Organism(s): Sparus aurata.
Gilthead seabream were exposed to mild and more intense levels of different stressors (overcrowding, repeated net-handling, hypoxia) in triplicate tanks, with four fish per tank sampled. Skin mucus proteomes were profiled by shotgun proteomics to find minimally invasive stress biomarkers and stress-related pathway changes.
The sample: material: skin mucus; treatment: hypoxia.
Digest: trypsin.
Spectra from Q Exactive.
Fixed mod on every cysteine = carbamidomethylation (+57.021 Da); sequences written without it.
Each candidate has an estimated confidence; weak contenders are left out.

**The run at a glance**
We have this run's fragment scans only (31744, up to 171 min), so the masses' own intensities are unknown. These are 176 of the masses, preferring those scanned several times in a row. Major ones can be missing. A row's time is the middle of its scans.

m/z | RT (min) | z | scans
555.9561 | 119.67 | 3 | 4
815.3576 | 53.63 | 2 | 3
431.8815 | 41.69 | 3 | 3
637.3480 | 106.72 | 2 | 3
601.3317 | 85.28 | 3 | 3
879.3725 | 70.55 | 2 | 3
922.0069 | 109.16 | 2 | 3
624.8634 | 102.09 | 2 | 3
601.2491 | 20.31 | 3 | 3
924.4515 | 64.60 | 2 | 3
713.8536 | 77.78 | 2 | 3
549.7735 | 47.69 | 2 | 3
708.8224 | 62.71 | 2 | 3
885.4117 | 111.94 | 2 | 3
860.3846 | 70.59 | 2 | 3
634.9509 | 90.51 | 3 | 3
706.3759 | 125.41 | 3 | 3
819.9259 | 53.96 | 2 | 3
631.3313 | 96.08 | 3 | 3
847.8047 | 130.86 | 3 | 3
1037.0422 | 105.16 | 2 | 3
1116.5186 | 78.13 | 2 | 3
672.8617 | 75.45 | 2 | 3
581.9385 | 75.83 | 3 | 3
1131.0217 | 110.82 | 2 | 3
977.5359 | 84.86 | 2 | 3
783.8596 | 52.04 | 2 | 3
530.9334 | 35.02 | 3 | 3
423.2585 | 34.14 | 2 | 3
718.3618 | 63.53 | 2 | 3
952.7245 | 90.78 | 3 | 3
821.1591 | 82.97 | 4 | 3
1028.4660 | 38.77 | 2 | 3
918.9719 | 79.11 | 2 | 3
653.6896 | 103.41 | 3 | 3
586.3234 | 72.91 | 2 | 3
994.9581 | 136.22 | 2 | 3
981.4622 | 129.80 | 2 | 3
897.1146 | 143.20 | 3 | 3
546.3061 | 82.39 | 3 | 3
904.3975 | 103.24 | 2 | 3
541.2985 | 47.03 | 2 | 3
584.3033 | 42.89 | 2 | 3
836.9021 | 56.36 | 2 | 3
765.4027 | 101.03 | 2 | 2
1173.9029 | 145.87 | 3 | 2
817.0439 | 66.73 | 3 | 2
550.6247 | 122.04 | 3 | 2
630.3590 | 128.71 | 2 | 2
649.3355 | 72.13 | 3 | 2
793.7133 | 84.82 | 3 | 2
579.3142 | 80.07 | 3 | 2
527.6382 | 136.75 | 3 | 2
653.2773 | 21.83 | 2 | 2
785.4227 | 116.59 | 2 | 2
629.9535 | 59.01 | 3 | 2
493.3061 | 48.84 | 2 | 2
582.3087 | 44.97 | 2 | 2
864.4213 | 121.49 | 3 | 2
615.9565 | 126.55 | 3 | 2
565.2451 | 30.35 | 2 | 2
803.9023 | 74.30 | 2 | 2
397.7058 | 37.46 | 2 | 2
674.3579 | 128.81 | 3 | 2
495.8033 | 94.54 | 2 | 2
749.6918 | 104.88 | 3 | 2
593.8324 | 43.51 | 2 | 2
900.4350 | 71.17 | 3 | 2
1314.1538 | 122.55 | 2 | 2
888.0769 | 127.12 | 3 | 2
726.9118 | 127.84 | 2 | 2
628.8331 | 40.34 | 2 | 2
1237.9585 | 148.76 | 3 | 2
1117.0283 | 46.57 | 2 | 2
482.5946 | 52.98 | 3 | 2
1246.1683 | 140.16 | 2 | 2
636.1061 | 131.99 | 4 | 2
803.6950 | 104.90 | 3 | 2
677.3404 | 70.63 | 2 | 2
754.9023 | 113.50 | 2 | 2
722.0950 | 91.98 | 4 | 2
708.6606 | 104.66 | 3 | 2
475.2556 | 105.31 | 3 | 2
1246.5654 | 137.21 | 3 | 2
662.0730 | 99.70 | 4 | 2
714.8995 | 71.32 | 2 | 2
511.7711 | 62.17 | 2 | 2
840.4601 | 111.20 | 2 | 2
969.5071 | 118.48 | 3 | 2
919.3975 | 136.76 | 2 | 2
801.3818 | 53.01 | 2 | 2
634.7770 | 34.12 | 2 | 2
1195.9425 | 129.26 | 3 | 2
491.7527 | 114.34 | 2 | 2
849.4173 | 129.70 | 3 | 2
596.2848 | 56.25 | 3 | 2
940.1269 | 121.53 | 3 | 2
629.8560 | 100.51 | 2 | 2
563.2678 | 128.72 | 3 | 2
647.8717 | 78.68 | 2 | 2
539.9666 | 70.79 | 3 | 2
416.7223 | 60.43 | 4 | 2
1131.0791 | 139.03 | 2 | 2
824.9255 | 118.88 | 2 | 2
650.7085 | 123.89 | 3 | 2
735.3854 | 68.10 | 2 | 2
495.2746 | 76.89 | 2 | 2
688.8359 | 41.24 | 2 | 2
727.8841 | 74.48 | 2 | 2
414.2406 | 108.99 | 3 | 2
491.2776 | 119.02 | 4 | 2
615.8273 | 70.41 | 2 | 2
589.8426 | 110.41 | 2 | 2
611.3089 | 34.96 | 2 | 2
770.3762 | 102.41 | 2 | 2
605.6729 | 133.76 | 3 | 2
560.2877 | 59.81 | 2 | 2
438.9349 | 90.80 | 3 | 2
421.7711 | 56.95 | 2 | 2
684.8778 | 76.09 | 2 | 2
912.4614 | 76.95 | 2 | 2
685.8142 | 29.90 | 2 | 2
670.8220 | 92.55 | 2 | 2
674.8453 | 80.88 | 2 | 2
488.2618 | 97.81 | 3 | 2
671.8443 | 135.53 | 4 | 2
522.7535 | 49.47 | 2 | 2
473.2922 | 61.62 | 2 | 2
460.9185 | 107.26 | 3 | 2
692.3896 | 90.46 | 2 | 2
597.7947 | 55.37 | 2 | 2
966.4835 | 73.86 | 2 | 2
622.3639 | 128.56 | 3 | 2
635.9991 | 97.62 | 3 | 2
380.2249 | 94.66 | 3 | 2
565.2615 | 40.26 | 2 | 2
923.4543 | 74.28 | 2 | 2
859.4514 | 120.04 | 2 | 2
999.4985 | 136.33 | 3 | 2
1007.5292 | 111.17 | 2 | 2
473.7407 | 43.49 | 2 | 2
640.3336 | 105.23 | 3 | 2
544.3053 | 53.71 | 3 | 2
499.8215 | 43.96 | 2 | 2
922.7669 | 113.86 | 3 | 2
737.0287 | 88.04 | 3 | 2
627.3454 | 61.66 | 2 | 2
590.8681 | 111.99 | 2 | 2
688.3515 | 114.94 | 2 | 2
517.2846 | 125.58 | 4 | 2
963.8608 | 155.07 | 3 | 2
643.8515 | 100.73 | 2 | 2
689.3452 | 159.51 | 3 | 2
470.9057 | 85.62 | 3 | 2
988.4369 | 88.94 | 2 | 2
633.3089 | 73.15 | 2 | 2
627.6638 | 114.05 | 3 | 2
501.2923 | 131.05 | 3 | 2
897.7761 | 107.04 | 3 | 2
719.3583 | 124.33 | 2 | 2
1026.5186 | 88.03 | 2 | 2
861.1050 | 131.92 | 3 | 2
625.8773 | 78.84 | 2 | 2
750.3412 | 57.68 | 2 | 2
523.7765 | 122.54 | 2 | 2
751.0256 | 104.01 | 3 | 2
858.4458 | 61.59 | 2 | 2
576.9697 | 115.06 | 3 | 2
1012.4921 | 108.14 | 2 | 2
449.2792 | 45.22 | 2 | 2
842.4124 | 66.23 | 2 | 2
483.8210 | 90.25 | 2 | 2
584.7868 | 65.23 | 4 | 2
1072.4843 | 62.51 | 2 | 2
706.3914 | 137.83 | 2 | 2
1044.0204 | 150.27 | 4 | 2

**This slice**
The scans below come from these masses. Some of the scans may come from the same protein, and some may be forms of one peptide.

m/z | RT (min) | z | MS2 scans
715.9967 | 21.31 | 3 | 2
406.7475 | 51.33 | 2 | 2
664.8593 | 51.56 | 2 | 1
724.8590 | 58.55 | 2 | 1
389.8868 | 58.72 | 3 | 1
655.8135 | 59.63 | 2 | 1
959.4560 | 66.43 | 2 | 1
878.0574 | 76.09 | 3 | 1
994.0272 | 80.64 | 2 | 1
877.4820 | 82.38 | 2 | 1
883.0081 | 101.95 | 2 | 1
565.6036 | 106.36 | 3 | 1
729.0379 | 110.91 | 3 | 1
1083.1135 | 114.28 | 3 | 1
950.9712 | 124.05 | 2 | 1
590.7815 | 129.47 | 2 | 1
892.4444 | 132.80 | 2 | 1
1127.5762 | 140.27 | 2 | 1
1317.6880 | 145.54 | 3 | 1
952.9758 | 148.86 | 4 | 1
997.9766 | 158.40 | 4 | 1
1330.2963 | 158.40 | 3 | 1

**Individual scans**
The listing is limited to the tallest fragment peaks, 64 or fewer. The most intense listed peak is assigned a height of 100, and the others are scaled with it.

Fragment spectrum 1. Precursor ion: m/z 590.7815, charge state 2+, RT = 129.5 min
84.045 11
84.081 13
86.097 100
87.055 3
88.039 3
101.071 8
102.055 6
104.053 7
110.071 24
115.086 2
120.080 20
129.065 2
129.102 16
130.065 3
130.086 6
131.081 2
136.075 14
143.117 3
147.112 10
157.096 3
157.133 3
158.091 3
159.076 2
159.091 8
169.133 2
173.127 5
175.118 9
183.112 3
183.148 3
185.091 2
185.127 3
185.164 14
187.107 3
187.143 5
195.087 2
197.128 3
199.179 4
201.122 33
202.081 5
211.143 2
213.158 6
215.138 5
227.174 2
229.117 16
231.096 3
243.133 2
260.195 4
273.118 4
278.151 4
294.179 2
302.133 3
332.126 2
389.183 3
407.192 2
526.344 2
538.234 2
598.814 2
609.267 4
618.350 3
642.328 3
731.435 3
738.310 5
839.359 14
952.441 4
Ion assignments:
imm(E-H2O)	84.045
imm(K-NH3)	84.081
imm(L/I)	86.097
a1	88.039
imm(E)	102.055
imm(M)	104.053
y1-H2O	129.102
y1-NH3	130.086
y1	147.112
internal-IT-CO	187.143
internal-IT-H2O	197.128
internal-LI-CO	199.179
a2	201.122
internal-IT	215.138
internal-LI	227.174
b2	229.117
internal-TE	231.096
y2	278.151
internal-TEA	302.133
internal-EAM	332.126
y3-H2O	389.183
y3	407.192
y4	538.234
y5	609.267
y6	738.310
y7	839.359
y8	952.441
Best hit: DLITEAMEMK
Probability: 99%

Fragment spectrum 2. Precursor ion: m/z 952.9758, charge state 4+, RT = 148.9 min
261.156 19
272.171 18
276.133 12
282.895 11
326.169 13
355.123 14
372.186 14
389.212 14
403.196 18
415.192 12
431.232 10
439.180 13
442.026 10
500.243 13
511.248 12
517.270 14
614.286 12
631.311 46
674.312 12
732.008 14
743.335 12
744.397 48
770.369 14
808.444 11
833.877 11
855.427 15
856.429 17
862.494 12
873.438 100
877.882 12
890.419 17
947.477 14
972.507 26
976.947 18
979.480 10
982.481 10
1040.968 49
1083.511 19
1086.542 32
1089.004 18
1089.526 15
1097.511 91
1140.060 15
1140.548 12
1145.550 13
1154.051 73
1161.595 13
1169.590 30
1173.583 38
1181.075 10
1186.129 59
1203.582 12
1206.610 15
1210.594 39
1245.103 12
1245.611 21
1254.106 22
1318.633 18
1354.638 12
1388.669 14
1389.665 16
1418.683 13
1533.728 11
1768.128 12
Ion assignments: no assignments
Best hit: unknown

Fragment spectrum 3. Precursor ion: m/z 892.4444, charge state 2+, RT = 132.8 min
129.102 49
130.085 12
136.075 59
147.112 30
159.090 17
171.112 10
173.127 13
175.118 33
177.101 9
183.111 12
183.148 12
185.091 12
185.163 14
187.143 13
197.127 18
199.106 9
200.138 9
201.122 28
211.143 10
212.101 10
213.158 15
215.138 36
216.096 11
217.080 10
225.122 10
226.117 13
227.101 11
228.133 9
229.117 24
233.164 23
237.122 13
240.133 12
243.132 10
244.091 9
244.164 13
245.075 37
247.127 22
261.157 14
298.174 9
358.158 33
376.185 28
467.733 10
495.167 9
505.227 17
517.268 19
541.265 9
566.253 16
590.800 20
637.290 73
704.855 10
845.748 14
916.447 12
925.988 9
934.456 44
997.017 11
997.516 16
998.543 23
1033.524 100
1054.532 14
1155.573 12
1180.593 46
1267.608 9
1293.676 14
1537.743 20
Ion assignments:
b2	171.112
y2-H2O	229.117
y2	247.127
internal-PSI	298.174
y3-H2O	358.158
internal-FID	376.185
b9^2+	467.733
internal-FIDE	505.227
b10^2+	517.268
b5	566.253
b11^2+	590.800
b6	637.290
b13^2+	704.855
b9-H2O	916.447
b9	934.456
b10	1033.524
b11	1180.593
b12	1293.676
b14	1537.743
Best hit: VAEEHAPSIVFIDEID
Probability: 99%

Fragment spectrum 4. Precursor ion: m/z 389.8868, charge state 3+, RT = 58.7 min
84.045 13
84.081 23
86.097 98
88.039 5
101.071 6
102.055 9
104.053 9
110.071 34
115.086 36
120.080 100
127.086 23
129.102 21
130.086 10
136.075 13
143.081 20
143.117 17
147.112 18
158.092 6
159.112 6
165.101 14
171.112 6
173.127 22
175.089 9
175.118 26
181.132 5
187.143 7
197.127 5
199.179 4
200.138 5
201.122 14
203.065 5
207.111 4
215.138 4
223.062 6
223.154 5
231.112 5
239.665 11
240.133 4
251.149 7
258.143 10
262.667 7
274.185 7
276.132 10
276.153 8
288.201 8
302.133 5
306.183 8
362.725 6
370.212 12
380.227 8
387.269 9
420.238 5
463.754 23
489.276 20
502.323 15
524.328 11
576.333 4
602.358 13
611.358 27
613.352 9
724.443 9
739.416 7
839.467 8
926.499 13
Ion assignments:
imm(L/I)	86.097
imm(D)	88.039
imm(H)	110.071
a2	115.086
b2	143.081
y1-NH3	158.092
y1	175.118
internal-AVS-H2O	240.133
internal-AVS	258.143
y4^2+	262.667
y2	274.185
internal-VSD	302.133
y5^2+	306.183
y6^2+	362.725
y3	387.269
y7^2+	420.238
y8^2+	463.754
y4	524.328
y5	611.358
y6	724.443
y7	839.467
y8	926.499
Best hit: AAVSDISHLVR
Probability: 99%

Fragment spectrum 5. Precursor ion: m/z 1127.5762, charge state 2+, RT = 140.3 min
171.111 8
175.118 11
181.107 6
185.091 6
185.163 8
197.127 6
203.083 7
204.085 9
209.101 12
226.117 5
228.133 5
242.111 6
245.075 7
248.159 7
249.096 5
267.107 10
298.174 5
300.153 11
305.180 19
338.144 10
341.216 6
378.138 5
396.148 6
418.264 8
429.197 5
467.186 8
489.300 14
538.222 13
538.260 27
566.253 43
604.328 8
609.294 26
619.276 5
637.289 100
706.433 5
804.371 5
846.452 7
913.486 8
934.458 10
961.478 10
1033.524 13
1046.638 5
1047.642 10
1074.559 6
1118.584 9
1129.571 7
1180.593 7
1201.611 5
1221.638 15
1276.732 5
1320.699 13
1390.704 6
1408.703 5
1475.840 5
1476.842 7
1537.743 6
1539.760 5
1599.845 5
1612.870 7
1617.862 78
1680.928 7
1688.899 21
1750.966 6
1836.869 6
Compared with scan 3, this peptide measures about 470.26 Da heavier. Recurring here: that scan's b2, b5, b6, b9, b10, b11 and b14.
Ion assignments:
b2	171.111
internal-HA-CO	181.107
internal-PS	185.091
internal-HA	209.101
internal-DE	245.075
y2	248.159
internal-EH-H2O	249.096
internal-EH	267.107
internal-PSI	298.174
b3	300.153
y3	305.180
internal-EHA	338.144
internal-EEH-H2O	378.138
internal-EEH	396.148
y4	418.264
b4	429.197
internal-AEEH	467.186
y5	489.300
a5	538.260
b5	566.253
y6	604.328
a6	609.294
b6-H2O	619.276
b6	637.289
y8	846.452
y17^2+	913.486
b9	934.458
y9	961.478
b10	1033.524
y10	1074.559
b11	1180.593
y11	1221.638
y12	1320.699
b13-H2O	1390.704
b13	1408.703
b14	1537.743
y15-H2O	1599.845
y15	1617.862
y16	1688.899
Best hit: VAEEHAPSIVFIDEIDAIGTK
Probability: 90%

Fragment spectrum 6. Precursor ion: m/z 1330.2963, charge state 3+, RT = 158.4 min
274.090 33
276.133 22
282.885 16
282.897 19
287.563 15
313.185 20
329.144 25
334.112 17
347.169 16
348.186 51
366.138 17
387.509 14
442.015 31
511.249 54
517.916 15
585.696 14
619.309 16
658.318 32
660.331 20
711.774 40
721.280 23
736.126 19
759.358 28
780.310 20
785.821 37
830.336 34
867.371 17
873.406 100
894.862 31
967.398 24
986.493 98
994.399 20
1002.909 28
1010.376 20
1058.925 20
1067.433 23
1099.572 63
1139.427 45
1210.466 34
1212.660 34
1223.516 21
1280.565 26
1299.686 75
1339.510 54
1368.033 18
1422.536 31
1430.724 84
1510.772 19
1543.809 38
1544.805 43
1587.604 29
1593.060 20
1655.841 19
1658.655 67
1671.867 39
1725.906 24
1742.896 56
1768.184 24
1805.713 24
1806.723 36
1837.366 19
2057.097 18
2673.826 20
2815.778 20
Ion assignments:
internal-FQ	276.133
internal-IAQ	313.185
internal-QAE	329.144
internal-AFQ	347.169
y3	348.186
y4	511.249
y5	658.318
b12-H2O^2+	711.774
y6	759.358
y7	873.406
b15-NH3^2+	894.862
b16^2+	967.398
y8	986.493
b17-NH3^2+	994.399
b17^2+	1002.909
b8	1010.376
b18-NH3^2+	1058.925
b18^2+	1067.433
y9	1099.572
b9	1139.427
b10	1210.466
y10	1212.660
b21^2+	1223.516
y11	1299.686
b11	1339.510
b12-H2O	1422.536
y12	1430.724
y13	1543.809
y13 isotope	1544.805
b13	1587.604
b14	1658.655
y14	1671.867
y15-NH3	1725.906
y15	1742.896
b15	1805.713
b15 isotope	1806.723
Best hit: PEEMHQEEEAETFAFQAEIAQLMSLIINTFYSNK
Probability: 99%

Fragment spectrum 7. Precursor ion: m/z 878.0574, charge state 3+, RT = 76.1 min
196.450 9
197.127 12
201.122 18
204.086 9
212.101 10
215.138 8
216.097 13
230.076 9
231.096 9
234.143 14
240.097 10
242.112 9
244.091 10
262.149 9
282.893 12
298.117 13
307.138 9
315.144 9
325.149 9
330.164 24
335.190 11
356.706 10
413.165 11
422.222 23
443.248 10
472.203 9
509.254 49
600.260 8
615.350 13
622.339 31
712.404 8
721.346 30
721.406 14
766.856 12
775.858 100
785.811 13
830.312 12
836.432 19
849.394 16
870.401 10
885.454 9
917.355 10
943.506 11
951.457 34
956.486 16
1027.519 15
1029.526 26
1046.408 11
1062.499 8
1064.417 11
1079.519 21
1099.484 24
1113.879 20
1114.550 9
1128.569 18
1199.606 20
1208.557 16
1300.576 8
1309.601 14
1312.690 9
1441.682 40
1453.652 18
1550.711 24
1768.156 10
Ion assignments:
internal-LS	201.122
internal-SQ	216.097
internal-DGG	230.076
internal-TE	231.096
y2	234.143
internal-PGS	242.112
internal-QD	244.091
y3	335.190
y4	422.222
internal-PGSTE	472.203
y5	509.254
internal-PGSTEQ	600.260
y6	622.339
y7	721.406
y15-H2O^2+	766.856
y15^2+	775.858
y8	836.432
y16^2+	849.394
b11-H2O	917.355
y9	951.457
y10-NH3	1062.499
b12-H2O	1064.417
y10	1079.519
y11	1208.557
y12	1309.601
y14	1453.652
y15	1550.711
Best hit: GSQDGGSTSSAFPGSTEQDDVLSSTSK
Probability: 99%

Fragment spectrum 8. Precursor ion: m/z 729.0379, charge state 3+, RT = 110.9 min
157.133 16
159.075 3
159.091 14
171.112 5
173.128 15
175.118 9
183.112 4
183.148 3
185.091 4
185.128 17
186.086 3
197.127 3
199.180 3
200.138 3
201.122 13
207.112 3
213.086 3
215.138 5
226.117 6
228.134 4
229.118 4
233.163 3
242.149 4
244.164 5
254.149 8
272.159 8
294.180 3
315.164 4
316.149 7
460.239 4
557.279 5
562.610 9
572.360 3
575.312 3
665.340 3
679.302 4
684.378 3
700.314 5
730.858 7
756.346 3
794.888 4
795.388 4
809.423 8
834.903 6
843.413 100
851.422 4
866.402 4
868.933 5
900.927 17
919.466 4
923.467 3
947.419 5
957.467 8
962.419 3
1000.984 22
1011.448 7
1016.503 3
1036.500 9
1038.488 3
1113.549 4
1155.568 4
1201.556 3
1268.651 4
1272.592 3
Ion assignments:
a2	157.133
internal-AS	159.075
internal-SL-CO	173.128
y1	175.118
internal-SL-H2O	183.112
internal-DP-CO	185.091
b2	185.128
internal-SL	201.122
internal-DP	213.086
internal-PQ	226.117
internal-LD	229.118
a3	244.164
b3-H2O	254.149
b3	272.159
internal-SLD	316.149
y4	572.360
y10^2+	665.340
y5-NH3	684.378
y11^2+	730.858
y12^2+	794.888
y12^2+ isotope	795.388
y13-NH3^2+	834.903
y13^2+	843.413
y14^2+	900.927
y15^2+	957.467
y16^2+	1000.984
y17^2+	1036.500
Best hit: LASLDPQMEQEIEEIRQR
Probability: 99%

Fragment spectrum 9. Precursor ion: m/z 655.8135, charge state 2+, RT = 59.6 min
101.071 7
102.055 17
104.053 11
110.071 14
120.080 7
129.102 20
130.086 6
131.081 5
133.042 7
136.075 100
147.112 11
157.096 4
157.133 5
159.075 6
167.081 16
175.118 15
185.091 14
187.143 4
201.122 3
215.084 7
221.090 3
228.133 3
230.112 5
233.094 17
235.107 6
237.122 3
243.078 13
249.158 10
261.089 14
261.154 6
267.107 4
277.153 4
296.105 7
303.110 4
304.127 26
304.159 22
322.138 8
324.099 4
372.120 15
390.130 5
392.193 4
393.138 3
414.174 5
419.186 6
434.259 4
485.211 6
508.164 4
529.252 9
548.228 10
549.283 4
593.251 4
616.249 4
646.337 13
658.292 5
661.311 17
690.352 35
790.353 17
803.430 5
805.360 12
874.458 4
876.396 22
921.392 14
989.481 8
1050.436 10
Ion assignments:
imm(E)	102.055
imm(M)	104.053
imm(H)	110.071
imm(F)	120.080
y1-H2O	129.102
y1-NH3	130.086
a2	131.081
imm(Y)	136.075
y1	147.112
b2	159.075
y2	261.154
b3-H2O	304.127
b3	322.138
y3	392.193
internal-FEH	414.174
internal-AFEH	485.211
y4	529.252
y5	658.292
y6	805.360
y7	876.396
y8	989.481
Best hit: GTYLAFEHMNK
Probability: 99%
Probable co-eluting peptide: EMEMELEDER/2 at m/z 655.77, with y1 175.118, b2 261.089, y2 304.159, b3 390.130, y3 419.186, y4 548.228, y5 661.311, y6 790.353, y7 921.392, y8 1050.436

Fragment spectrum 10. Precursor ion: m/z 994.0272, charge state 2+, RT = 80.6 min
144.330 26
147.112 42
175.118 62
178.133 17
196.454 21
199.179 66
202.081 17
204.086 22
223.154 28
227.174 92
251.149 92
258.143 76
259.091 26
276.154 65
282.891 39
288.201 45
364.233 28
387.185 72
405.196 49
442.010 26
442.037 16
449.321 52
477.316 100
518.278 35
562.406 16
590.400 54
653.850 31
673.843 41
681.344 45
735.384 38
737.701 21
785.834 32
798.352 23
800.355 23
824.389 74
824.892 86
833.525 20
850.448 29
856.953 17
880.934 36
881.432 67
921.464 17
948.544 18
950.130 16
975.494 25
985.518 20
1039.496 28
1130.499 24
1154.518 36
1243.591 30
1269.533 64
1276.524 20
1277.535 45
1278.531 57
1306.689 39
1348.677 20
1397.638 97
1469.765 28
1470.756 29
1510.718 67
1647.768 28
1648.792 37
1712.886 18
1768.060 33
Ion assignments:
y1	147.112
a2	199.179
internal-LH-CO	223.154
b2	227.174
internal-LH	251.149
y2-H2O	258.143
internal-EE	259.091
y2	276.154
internal-ILH	364.233
y3-H2O	387.185
y3	405.196
a4	449.321
b4	477.316
y4	518.278
a5	562.406
b5	590.400
b11^2+	653.850
y5	681.344
b12^2+	735.384
y13^2+	824.389
y13^2+ isotope	824.892
b7	833.525
y14^2+	880.934
y14^2+ isotope	881.432
b8	948.544
parent-NH3^2+	985.518
y8	1039.496
y9	1154.518
y10	1269.533
b11	1306.689
y11	1397.638
b12	1469.765
b12 isotope	1470.756
y12	1510.718
y13	1647.768
Best hit: IILHLKDDQTEYIEEK
Probability: 99%

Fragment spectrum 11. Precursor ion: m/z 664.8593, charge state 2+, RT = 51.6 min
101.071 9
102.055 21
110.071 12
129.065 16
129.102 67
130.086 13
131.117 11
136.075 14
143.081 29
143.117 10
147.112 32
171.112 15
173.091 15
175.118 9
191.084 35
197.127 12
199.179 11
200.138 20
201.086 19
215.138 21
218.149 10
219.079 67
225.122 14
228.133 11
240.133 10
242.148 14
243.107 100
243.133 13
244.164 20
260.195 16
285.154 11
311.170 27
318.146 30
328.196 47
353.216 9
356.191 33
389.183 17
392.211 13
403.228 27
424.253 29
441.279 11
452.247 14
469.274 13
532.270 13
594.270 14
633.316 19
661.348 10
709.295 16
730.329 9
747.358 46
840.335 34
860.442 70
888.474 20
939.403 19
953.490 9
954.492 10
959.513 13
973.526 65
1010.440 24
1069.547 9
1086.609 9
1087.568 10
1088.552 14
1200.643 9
Ion assignments:
a2	101.071
imm(E)	102.055
b2	129.065
y1-H2O	129.102
y1-NH3	130.086
y1	147.112
y2-H2O	200.138
y2	218.149
b3	243.107
internal-GNI	285.154
y3-H2O	328.196
b4	356.191
y4	403.228
a5	441.279
b5-NH3	452.247
b5	469.274
y5	532.270
y6	633.316
y7-NH3	730.329
y7	747.358
y8	860.442
y9	973.526
y10	1086.609
y11	1200.643
Best hit: AGNILLNTEGQAK
Probability: 99%

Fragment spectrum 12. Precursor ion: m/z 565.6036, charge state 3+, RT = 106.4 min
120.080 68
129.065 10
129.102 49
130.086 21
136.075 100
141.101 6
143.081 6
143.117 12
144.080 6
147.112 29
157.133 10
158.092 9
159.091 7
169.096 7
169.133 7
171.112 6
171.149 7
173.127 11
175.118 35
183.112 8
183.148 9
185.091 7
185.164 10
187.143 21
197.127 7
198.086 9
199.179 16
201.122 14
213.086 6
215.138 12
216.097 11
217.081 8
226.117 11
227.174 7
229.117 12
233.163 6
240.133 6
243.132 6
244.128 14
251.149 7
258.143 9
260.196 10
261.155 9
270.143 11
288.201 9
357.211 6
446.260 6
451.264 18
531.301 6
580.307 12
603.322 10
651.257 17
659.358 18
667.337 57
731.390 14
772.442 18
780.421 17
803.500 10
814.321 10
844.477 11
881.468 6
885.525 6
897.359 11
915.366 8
Ion assignments:
imm(Y)	136.075
y1-NH3	158.092
y1	175.118
b2-H2O	226.117
b2	244.128
y2	288.201
y3	451.264
y4	580.307
b5	651.257
y5	667.337
y6	780.421
b6	814.321
y7	881.468
b7-H2O	897.359
b7	915.366
Best hit: KDDYEYTLSEYLR
Probability: 99%

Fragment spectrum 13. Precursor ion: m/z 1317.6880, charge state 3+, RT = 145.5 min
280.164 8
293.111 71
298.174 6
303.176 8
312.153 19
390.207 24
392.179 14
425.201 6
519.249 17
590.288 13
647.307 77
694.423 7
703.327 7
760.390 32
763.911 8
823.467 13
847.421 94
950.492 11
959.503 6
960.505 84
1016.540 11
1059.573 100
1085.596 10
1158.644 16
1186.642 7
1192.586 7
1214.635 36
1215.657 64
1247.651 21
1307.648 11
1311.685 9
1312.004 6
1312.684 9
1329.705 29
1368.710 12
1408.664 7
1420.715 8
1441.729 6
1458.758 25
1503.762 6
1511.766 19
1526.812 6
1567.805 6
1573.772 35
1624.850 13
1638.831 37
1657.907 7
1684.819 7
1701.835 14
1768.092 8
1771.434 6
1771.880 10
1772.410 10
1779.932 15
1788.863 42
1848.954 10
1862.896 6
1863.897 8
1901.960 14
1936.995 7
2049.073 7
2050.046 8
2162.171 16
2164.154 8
Ion assignments: no assignments
Best hit: no reliable match

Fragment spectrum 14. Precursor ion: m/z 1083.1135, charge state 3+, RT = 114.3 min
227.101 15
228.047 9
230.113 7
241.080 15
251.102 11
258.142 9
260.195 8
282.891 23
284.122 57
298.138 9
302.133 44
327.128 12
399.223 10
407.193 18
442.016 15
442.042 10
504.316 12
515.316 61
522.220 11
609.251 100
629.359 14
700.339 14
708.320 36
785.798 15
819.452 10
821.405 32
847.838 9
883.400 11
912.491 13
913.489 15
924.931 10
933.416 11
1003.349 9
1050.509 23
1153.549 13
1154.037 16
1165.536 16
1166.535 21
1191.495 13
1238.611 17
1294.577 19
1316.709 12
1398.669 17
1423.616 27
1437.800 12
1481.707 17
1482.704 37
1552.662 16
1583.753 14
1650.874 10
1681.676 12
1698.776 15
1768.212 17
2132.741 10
Ion assignments:
internal-TQ	230.113
y2-H2O	258.142
b3-H2O	284.122
b3	302.133
y3	407.193
y4	522.220
y5	609.251
y6	708.320
y7	821.405
b15^2+	847.838
y9	1050.509
y10	1165.536
y10 isotope	1166.535
b11	1191.495
y11	1294.577
y12	1423.616
y13	1552.662
Best hit: DSVIDDDKTSDMDQEEEEDTQLVSDMEK at M+1
Probability: 90%

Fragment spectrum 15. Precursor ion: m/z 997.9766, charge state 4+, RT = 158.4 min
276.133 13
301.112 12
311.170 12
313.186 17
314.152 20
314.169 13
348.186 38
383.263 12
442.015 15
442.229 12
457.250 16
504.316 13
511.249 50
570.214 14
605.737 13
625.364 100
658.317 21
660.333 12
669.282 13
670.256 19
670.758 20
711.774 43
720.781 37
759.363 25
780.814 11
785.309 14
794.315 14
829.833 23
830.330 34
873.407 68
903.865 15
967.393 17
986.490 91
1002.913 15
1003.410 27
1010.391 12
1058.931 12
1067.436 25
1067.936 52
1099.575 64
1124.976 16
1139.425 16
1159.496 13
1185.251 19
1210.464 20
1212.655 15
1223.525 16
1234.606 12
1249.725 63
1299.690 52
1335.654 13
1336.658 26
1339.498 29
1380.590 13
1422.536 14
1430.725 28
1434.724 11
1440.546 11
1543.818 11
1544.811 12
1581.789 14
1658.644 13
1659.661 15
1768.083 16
The same neutral mass as scan 6, at another charge and at about the same time. Recurring here: scan 6's y6, y7, y8, y9, y10, y11, y12 and y13.
Ion assignments:
internal-FQ	276.133
internal-IAQ	313.186
internal-AEI	314.169
y3	348.186
internal-QAEI	442.229
y4	511.249
b9^2+	570.214
b10^2+	605.737
y5	658.317
b11^2+	670.256
b11^2+ isotope	670.758
b12-H2O^2+	711.774
b12^2+	720.781
y6	759.363
b13-H2O^2+	785.309
b13^2+	794.315
b14^2+	829.833
b14^2+ isotope	830.330
y7	873.407
b16^2+	967.393
y8	986.490
b17^2+	1002.913
b17^2+ isotope	1003.410
b8	1010.391
b18-NH3^2+	1058.931
b18^2+	1067.436
b18^2+ isotope	1067.936
y9	1099.575
b9	1139.425
b20^2+	1159.496
b10	1210.464
y10	1212.655
b21^2+	1223.525
y11	1299.690
b11	1339.498
b24-NH3^2+	1380.590
b12-H2O	1422.536
y12	1430.725
b12	1440.546
y13	1543.818
y13 isotope	1544.811
b14	1658.644
b14 isotope	1659.661
Best hit: PEEMHQEEEAETFAFQAEIAQLMSLIINTFYSNK
Probability: 90%

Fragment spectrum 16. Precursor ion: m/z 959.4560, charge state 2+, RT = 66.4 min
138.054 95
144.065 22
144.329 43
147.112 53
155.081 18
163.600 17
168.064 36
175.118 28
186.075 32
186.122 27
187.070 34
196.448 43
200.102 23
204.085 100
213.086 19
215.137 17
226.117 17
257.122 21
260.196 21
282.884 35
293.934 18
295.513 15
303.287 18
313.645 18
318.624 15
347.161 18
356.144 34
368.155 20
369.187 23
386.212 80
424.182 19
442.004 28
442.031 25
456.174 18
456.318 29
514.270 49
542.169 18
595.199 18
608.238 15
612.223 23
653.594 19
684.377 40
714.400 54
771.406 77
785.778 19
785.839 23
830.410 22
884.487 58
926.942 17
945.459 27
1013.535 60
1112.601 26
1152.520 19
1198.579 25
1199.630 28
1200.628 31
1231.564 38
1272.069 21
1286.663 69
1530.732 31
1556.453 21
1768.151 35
Ion assignments:
y1	175.118
b2	187.070
internal-GAQ	257.122
b4-H2O	368.155
y3-NH3	369.187
y3	386.212
y4	514.270
b6-H2O	612.223
y6	684.377
y7	771.406
y8	884.487
y9	1013.535
y10	1112.601
y11	1199.630
y11 isotope	1200.628
y12	1286.663
y14	1530.732
Best hit: EGAQDESSVEISGLQPNR at M+2
Probability: 99%

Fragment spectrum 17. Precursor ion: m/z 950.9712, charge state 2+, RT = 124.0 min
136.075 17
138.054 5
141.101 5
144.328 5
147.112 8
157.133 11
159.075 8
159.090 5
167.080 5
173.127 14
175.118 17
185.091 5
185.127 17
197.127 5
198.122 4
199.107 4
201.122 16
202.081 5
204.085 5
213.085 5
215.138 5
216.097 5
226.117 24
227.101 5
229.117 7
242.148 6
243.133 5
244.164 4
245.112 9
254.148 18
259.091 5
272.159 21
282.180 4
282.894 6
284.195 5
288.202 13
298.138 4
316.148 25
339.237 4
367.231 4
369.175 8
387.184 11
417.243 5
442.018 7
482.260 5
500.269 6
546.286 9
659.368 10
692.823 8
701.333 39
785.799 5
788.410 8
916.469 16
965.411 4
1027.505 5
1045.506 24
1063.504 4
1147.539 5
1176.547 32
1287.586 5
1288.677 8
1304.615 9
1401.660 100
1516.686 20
Against scan 8, this peptide measures about 284.16 Da lighter. The peaks in common include that scan's b2, b3 and y1. Moved by the same mass, divided by the ion's charge: scan 8's y4 to 288.202 (y2 here), y13^2+ to 701.333 (y11^2+ here).
Ion assignments:
a2	157.133
internal-AS	159.075
internal-SL-CO	173.127
y1	175.118
internal-DP-CO	185.091
b2	185.127
internal-PQ-CO	198.122
internal-SL	201.122
internal-DP	213.085
internal-EI-CO	215.138
internal-PQ	226.117
internal-LD	229.117
internal-EI	243.133
a3	244.164
b3-H2O	254.148
internal-EE	259.091
b3	272.159
y2	288.202
internal-SLD-H2O	298.138
internal-SLD	316.148
b4-H2O	367.231
internal-ASLD	387.184
y3	417.243
b5-H2O	482.260
b5	500.269
y4	546.286
y5	659.368
y11-NH3^2+	692.823
y11^2+	701.333
y6	788.410
y7	916.469
y8-H2O	1027.505
y8	1045.506
y9	1176.547
y10-NH3	1287.586
y10	1304.615
y11	1401.660
y12	1516.686
Best hit: LASLDPQMEQEIEEIR
Probability: 99%

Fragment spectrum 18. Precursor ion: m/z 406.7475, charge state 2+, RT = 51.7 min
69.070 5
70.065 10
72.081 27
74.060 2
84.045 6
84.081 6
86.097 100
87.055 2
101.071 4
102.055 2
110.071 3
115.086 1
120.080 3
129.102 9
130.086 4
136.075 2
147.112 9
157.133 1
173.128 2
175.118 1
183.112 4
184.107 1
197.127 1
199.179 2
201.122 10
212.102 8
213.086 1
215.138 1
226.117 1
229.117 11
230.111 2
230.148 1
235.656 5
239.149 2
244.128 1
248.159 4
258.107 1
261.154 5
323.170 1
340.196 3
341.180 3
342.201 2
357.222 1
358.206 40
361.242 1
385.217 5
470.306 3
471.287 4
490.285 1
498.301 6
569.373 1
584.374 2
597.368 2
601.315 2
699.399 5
Ion assignments:
imm(P)	70.065
imm(K-NH3)	84.081
imm(L/I)	86.097
imm(N)	87.055
y1-H2O	129.102
y1-NH3	130.086
y1	147.112
internal-PN-CO	184.107
a2	201.122
internal-PN	212.102
b2	229.117
y2-NH3	244.128
y2	261.154
y3-H2O	340.196
y3-NH3	341.180
b3	342.201
y3	358.206
y4	471.287
y5	584.374
y6	699.399
Best hit: IDIIPNK
Probability: 65%
Alternative assignments: LDILPNK, 30%
Leucine and isoleucine cannot be told apart here.
Probable co-eluting peptide: VREIVQELTK/3 at m/z 405.58, with y2 248.159, y3 361.242, b3 385.217, y4 490.285, b4 498.301, b5 597.368

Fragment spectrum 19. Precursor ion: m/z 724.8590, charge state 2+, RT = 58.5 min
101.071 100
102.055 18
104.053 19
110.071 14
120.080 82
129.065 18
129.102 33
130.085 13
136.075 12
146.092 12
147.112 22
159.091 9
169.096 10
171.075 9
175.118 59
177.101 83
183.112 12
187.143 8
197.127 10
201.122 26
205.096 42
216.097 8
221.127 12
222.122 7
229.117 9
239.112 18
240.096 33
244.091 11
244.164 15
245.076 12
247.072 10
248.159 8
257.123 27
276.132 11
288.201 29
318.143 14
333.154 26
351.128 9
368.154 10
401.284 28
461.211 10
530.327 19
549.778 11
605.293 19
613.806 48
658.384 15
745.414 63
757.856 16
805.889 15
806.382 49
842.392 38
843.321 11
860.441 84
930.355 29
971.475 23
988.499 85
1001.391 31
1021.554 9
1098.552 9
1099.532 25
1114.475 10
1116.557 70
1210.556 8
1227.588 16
Ion assignments:
imm(Q)	101.071
imm(E)	102.055
imm(F)	120.080
y1	175.118
a2	177.101
b2	205.096
internal-SQ	216.097
internal-QD	244.091
internal-QQ	257.123
internal-FQ	276.132
y2	288.201
b3	333.154
y3	401.284
b4	461.211
y4	530.327
y9-H2O^2+	549.778
y10-H2O^2+	613.806
y5	658.384
y6	745.414
y7	860.441
y8-NH3	971.475
y8	988.499
y9-H2O	1098.552
y9-NH3	1099.532
y9	1116.557
y10-NH3	1227.588
Best hit: GFQQQDSQELLR
Probability: 99%

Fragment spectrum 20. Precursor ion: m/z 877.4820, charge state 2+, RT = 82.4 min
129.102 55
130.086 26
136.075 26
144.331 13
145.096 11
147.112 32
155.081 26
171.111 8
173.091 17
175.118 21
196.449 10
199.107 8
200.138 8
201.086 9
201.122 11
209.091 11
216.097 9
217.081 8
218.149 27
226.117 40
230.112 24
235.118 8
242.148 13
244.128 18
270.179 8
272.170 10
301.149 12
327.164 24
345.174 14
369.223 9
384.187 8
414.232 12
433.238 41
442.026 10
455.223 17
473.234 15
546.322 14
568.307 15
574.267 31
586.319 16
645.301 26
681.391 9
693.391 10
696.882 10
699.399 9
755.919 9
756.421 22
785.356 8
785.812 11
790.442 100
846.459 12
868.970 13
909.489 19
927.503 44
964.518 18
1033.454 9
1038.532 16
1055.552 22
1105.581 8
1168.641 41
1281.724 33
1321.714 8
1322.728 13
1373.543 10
Ion assignments:
y1-H2O	129.102
y1-NH3	130.086
a2	145.096
y1	147.112
b2-H2O	155.081
b2	173.091
y2-H2O	200.138
y2-NH3	201.122
internal-SQ	216.097
y2	218.149
b3-H2O	226.117
internal-TQ	230.112
internal-HP	235.118
internal-QL	242.148
b3	244.128
internal-ATQ	301.149
b4-H2O	327.164
b4	345.174
internal-ATQL	414.232
y4	433.238
b5-H2O	455.223
b5	473.234
y5	546.322
b6-H2O	568.307
b6	586.319
b7-H2O	681.391
y6	693.391
y12-NH3^2+	696.882
b7	699.399
y13^2+	755.919
y7	790.442
parent-NH3^2+	868.970
y8-H2O	909.489
y8	927.503
b9	964.518
y9-NH3	1038.532
y9	1055.552
y10	1168.641
y11	1281.724
b12	1321.714
Best hit: ATATQLLQHPFISQAK
Probability: 99%

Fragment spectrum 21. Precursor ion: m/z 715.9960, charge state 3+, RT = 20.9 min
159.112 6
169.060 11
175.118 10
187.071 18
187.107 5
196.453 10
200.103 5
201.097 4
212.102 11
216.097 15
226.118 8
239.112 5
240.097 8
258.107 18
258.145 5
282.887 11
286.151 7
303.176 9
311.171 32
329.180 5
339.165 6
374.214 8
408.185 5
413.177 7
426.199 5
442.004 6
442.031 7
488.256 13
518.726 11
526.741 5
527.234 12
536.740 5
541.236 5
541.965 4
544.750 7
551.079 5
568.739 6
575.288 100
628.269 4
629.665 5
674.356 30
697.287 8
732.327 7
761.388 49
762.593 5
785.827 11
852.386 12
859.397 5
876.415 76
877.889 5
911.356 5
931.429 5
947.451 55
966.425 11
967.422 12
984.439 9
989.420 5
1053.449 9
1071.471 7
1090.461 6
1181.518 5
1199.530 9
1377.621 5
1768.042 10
Ion assignments:
internal-VS-CO	159.112
b2-H2O	169.060
y1	175.118
b2	187.071
internal-VS	187.107
internal-QA	200.103
internal-TN	216.097
internal-HT	239.112
b3-H2O	240.097
b3	258.107
internal-AVS	258.145
y2-NH3	286.151
y2	303.176
b4-H2O	339.165
y3	374.214
internal-SSHT	413.177
b5-H2O	426.199
y4	488.256
b11-H2O^2+	527.234
y5	575.288
y6	674.356
y7	761.388
b9-H2O	852.386
y8	876.415
y9	947.451
b10-H2O	966.425
b10-H2O isotope	967.422
b10	984.439
b11-H2O	1053.449
b11	1071.471
b12-H2O	1181.518
b12	1199.530
y13	1377.621
Best hit: EGAVSSHTTNSQADSVSNAQR
Probability: 99%

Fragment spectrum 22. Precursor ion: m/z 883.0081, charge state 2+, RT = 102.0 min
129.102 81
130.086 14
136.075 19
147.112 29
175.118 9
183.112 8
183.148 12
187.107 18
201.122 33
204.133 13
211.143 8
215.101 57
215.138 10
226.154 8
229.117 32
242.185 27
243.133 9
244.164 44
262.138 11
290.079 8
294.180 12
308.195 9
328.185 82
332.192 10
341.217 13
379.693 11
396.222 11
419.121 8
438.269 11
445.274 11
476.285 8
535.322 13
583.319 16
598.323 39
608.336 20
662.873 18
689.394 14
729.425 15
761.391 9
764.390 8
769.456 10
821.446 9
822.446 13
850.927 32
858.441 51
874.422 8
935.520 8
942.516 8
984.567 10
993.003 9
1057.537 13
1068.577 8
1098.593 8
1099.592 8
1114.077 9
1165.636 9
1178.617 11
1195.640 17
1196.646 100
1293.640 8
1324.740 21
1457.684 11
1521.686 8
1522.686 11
Ion assignments:
y1-H2O	129.102
y1-NH3	130.086
y1	147.112
a2	187.107
b2	215.101
y2	262.138
b3	328.185
y12^2+	662.873
y9	984.567
y10	1099.592
y11	1196.646
y12	1324.740
Best hit: DVIIKPDAPNTLLLDK
Probability: 99%

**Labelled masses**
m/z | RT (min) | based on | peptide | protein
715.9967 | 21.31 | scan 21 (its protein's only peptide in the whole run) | EGAVSSHTTNSQADSVSNAQR | si:dkeyp-115e12.6 (rests on one peptide)
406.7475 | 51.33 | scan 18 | IDIIPNK (I or L uncertain) | HSP90AB1
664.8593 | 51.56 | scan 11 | AGNILLNTEGQAK | non-specific serine/threonine protein kinase (A0A671UER4)
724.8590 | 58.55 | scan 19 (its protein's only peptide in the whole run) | GFQQQDSQELLR | USP16 (rests on one peptide)
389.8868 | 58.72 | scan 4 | AAVSDISHLVR | NASP
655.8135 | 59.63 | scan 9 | GTYLAFEHMNK | 15-hydroxyprostaglandin dehydrogenase [NAD(+)] (A0A671YDM0)
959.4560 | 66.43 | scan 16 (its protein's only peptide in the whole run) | EGAQDESSVEISGLQPNR at M+2 | si:dkeyp-115e12.6 (rests on one peptide)
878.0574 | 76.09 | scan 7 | GSQDGGSTSSAFPGSTEQDDVLSSTSK | NASP
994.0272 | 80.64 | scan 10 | IILHLKDDQTEYIEEK | HSP90AB1
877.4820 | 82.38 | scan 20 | ATATQLLQHPFISQAK | a variant or close relative of non-specific serine/threonine protein kinase (A0A671UER4)
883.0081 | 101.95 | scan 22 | DVIIKPDAPNTLLLDK | RABGGTB
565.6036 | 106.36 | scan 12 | KDDYEYTLSEYLR | RABGGTB
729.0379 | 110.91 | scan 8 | LASLDPQMEQEIEEIRQR | non-specific serine/threonine protein kinase (A0A671UER4)
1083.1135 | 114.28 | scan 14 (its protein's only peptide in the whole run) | DSVIDDDKTSDMDQEEEEDTQLVSDMEK at M+1 | USP16 (rests on one peptide)
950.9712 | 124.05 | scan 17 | LASLDPQMEQEIEEIR | non-specific serine/threonine protein kinase (A0A671UER4)
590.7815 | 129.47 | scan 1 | DLITEAMEMK | a variant or close relative of non-specific serine/threonine protein kinase (A0A671UER4)
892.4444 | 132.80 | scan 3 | VAEEHAPSIVFIDEID | PSMC1
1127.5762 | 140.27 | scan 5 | VAEEHAPSIVFIDEIDAIGTK | PSMC1
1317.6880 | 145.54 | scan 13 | not assigned | -
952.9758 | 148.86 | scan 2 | not assigned | -
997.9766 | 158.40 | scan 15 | PEEMHQEEEAETFAFQAEIAQLMSLIINTFYSNK | HSP90AB1
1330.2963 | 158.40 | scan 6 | PEEMHQEEEAETFAFQAEIAQLMSLIINTFYSNK | HSP90AB1

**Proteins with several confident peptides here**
- Scans 1, 8, 11, 17 and 20: 5 peptides of non-specific serine/threonine protein kinase (LOC115583233, A0A671UER4) or of its close relatives.
- Scans 3 and 5: 2 peptides of 26S proteasome regulatory subunit 4 (PSMC1, A0A671VII5). These scans cover residues 273-293 of its 440 residues.
- Scans 4 and 7: 2 peptides of Nuclear autoantigenic sperm protein (NASP, A0A671UQ78). These scans cover residues 390-416 and 435-445 of its 486 residues.
- Scans 6, 10, 15 and 18: 3 peptides of Heat shock protein 90, alpha (cytosolic), class B member 1 (HSP90AB1, A0A671UEE4). These scans cover residues 55-88, 125-131 and 233-248 of its 782 residues.
- Scans 12 and 22: 2 peptides of Geranylgeranyl transferase type-2 subunit beta (RABGGTB, A0A671WIG0). These scans cover residues 46-61 and 73-85 of its 370 residues.
- Scans 14 and 19: 2 peptides of Ubiquitin carboxyl-terminal hydrolase 16 (USP16, A0A671V4V9). These scans cover residues 320-331 and 585-612 of its 853 residues.
- Scans 16 and 21: 2 peptides of Si:dkeyp-115e12.6 (si:dkeyp-115e12.6, A0A671XIH2). These scans cover residues 1062-1079 and 1082-1102 of its 1655 residues.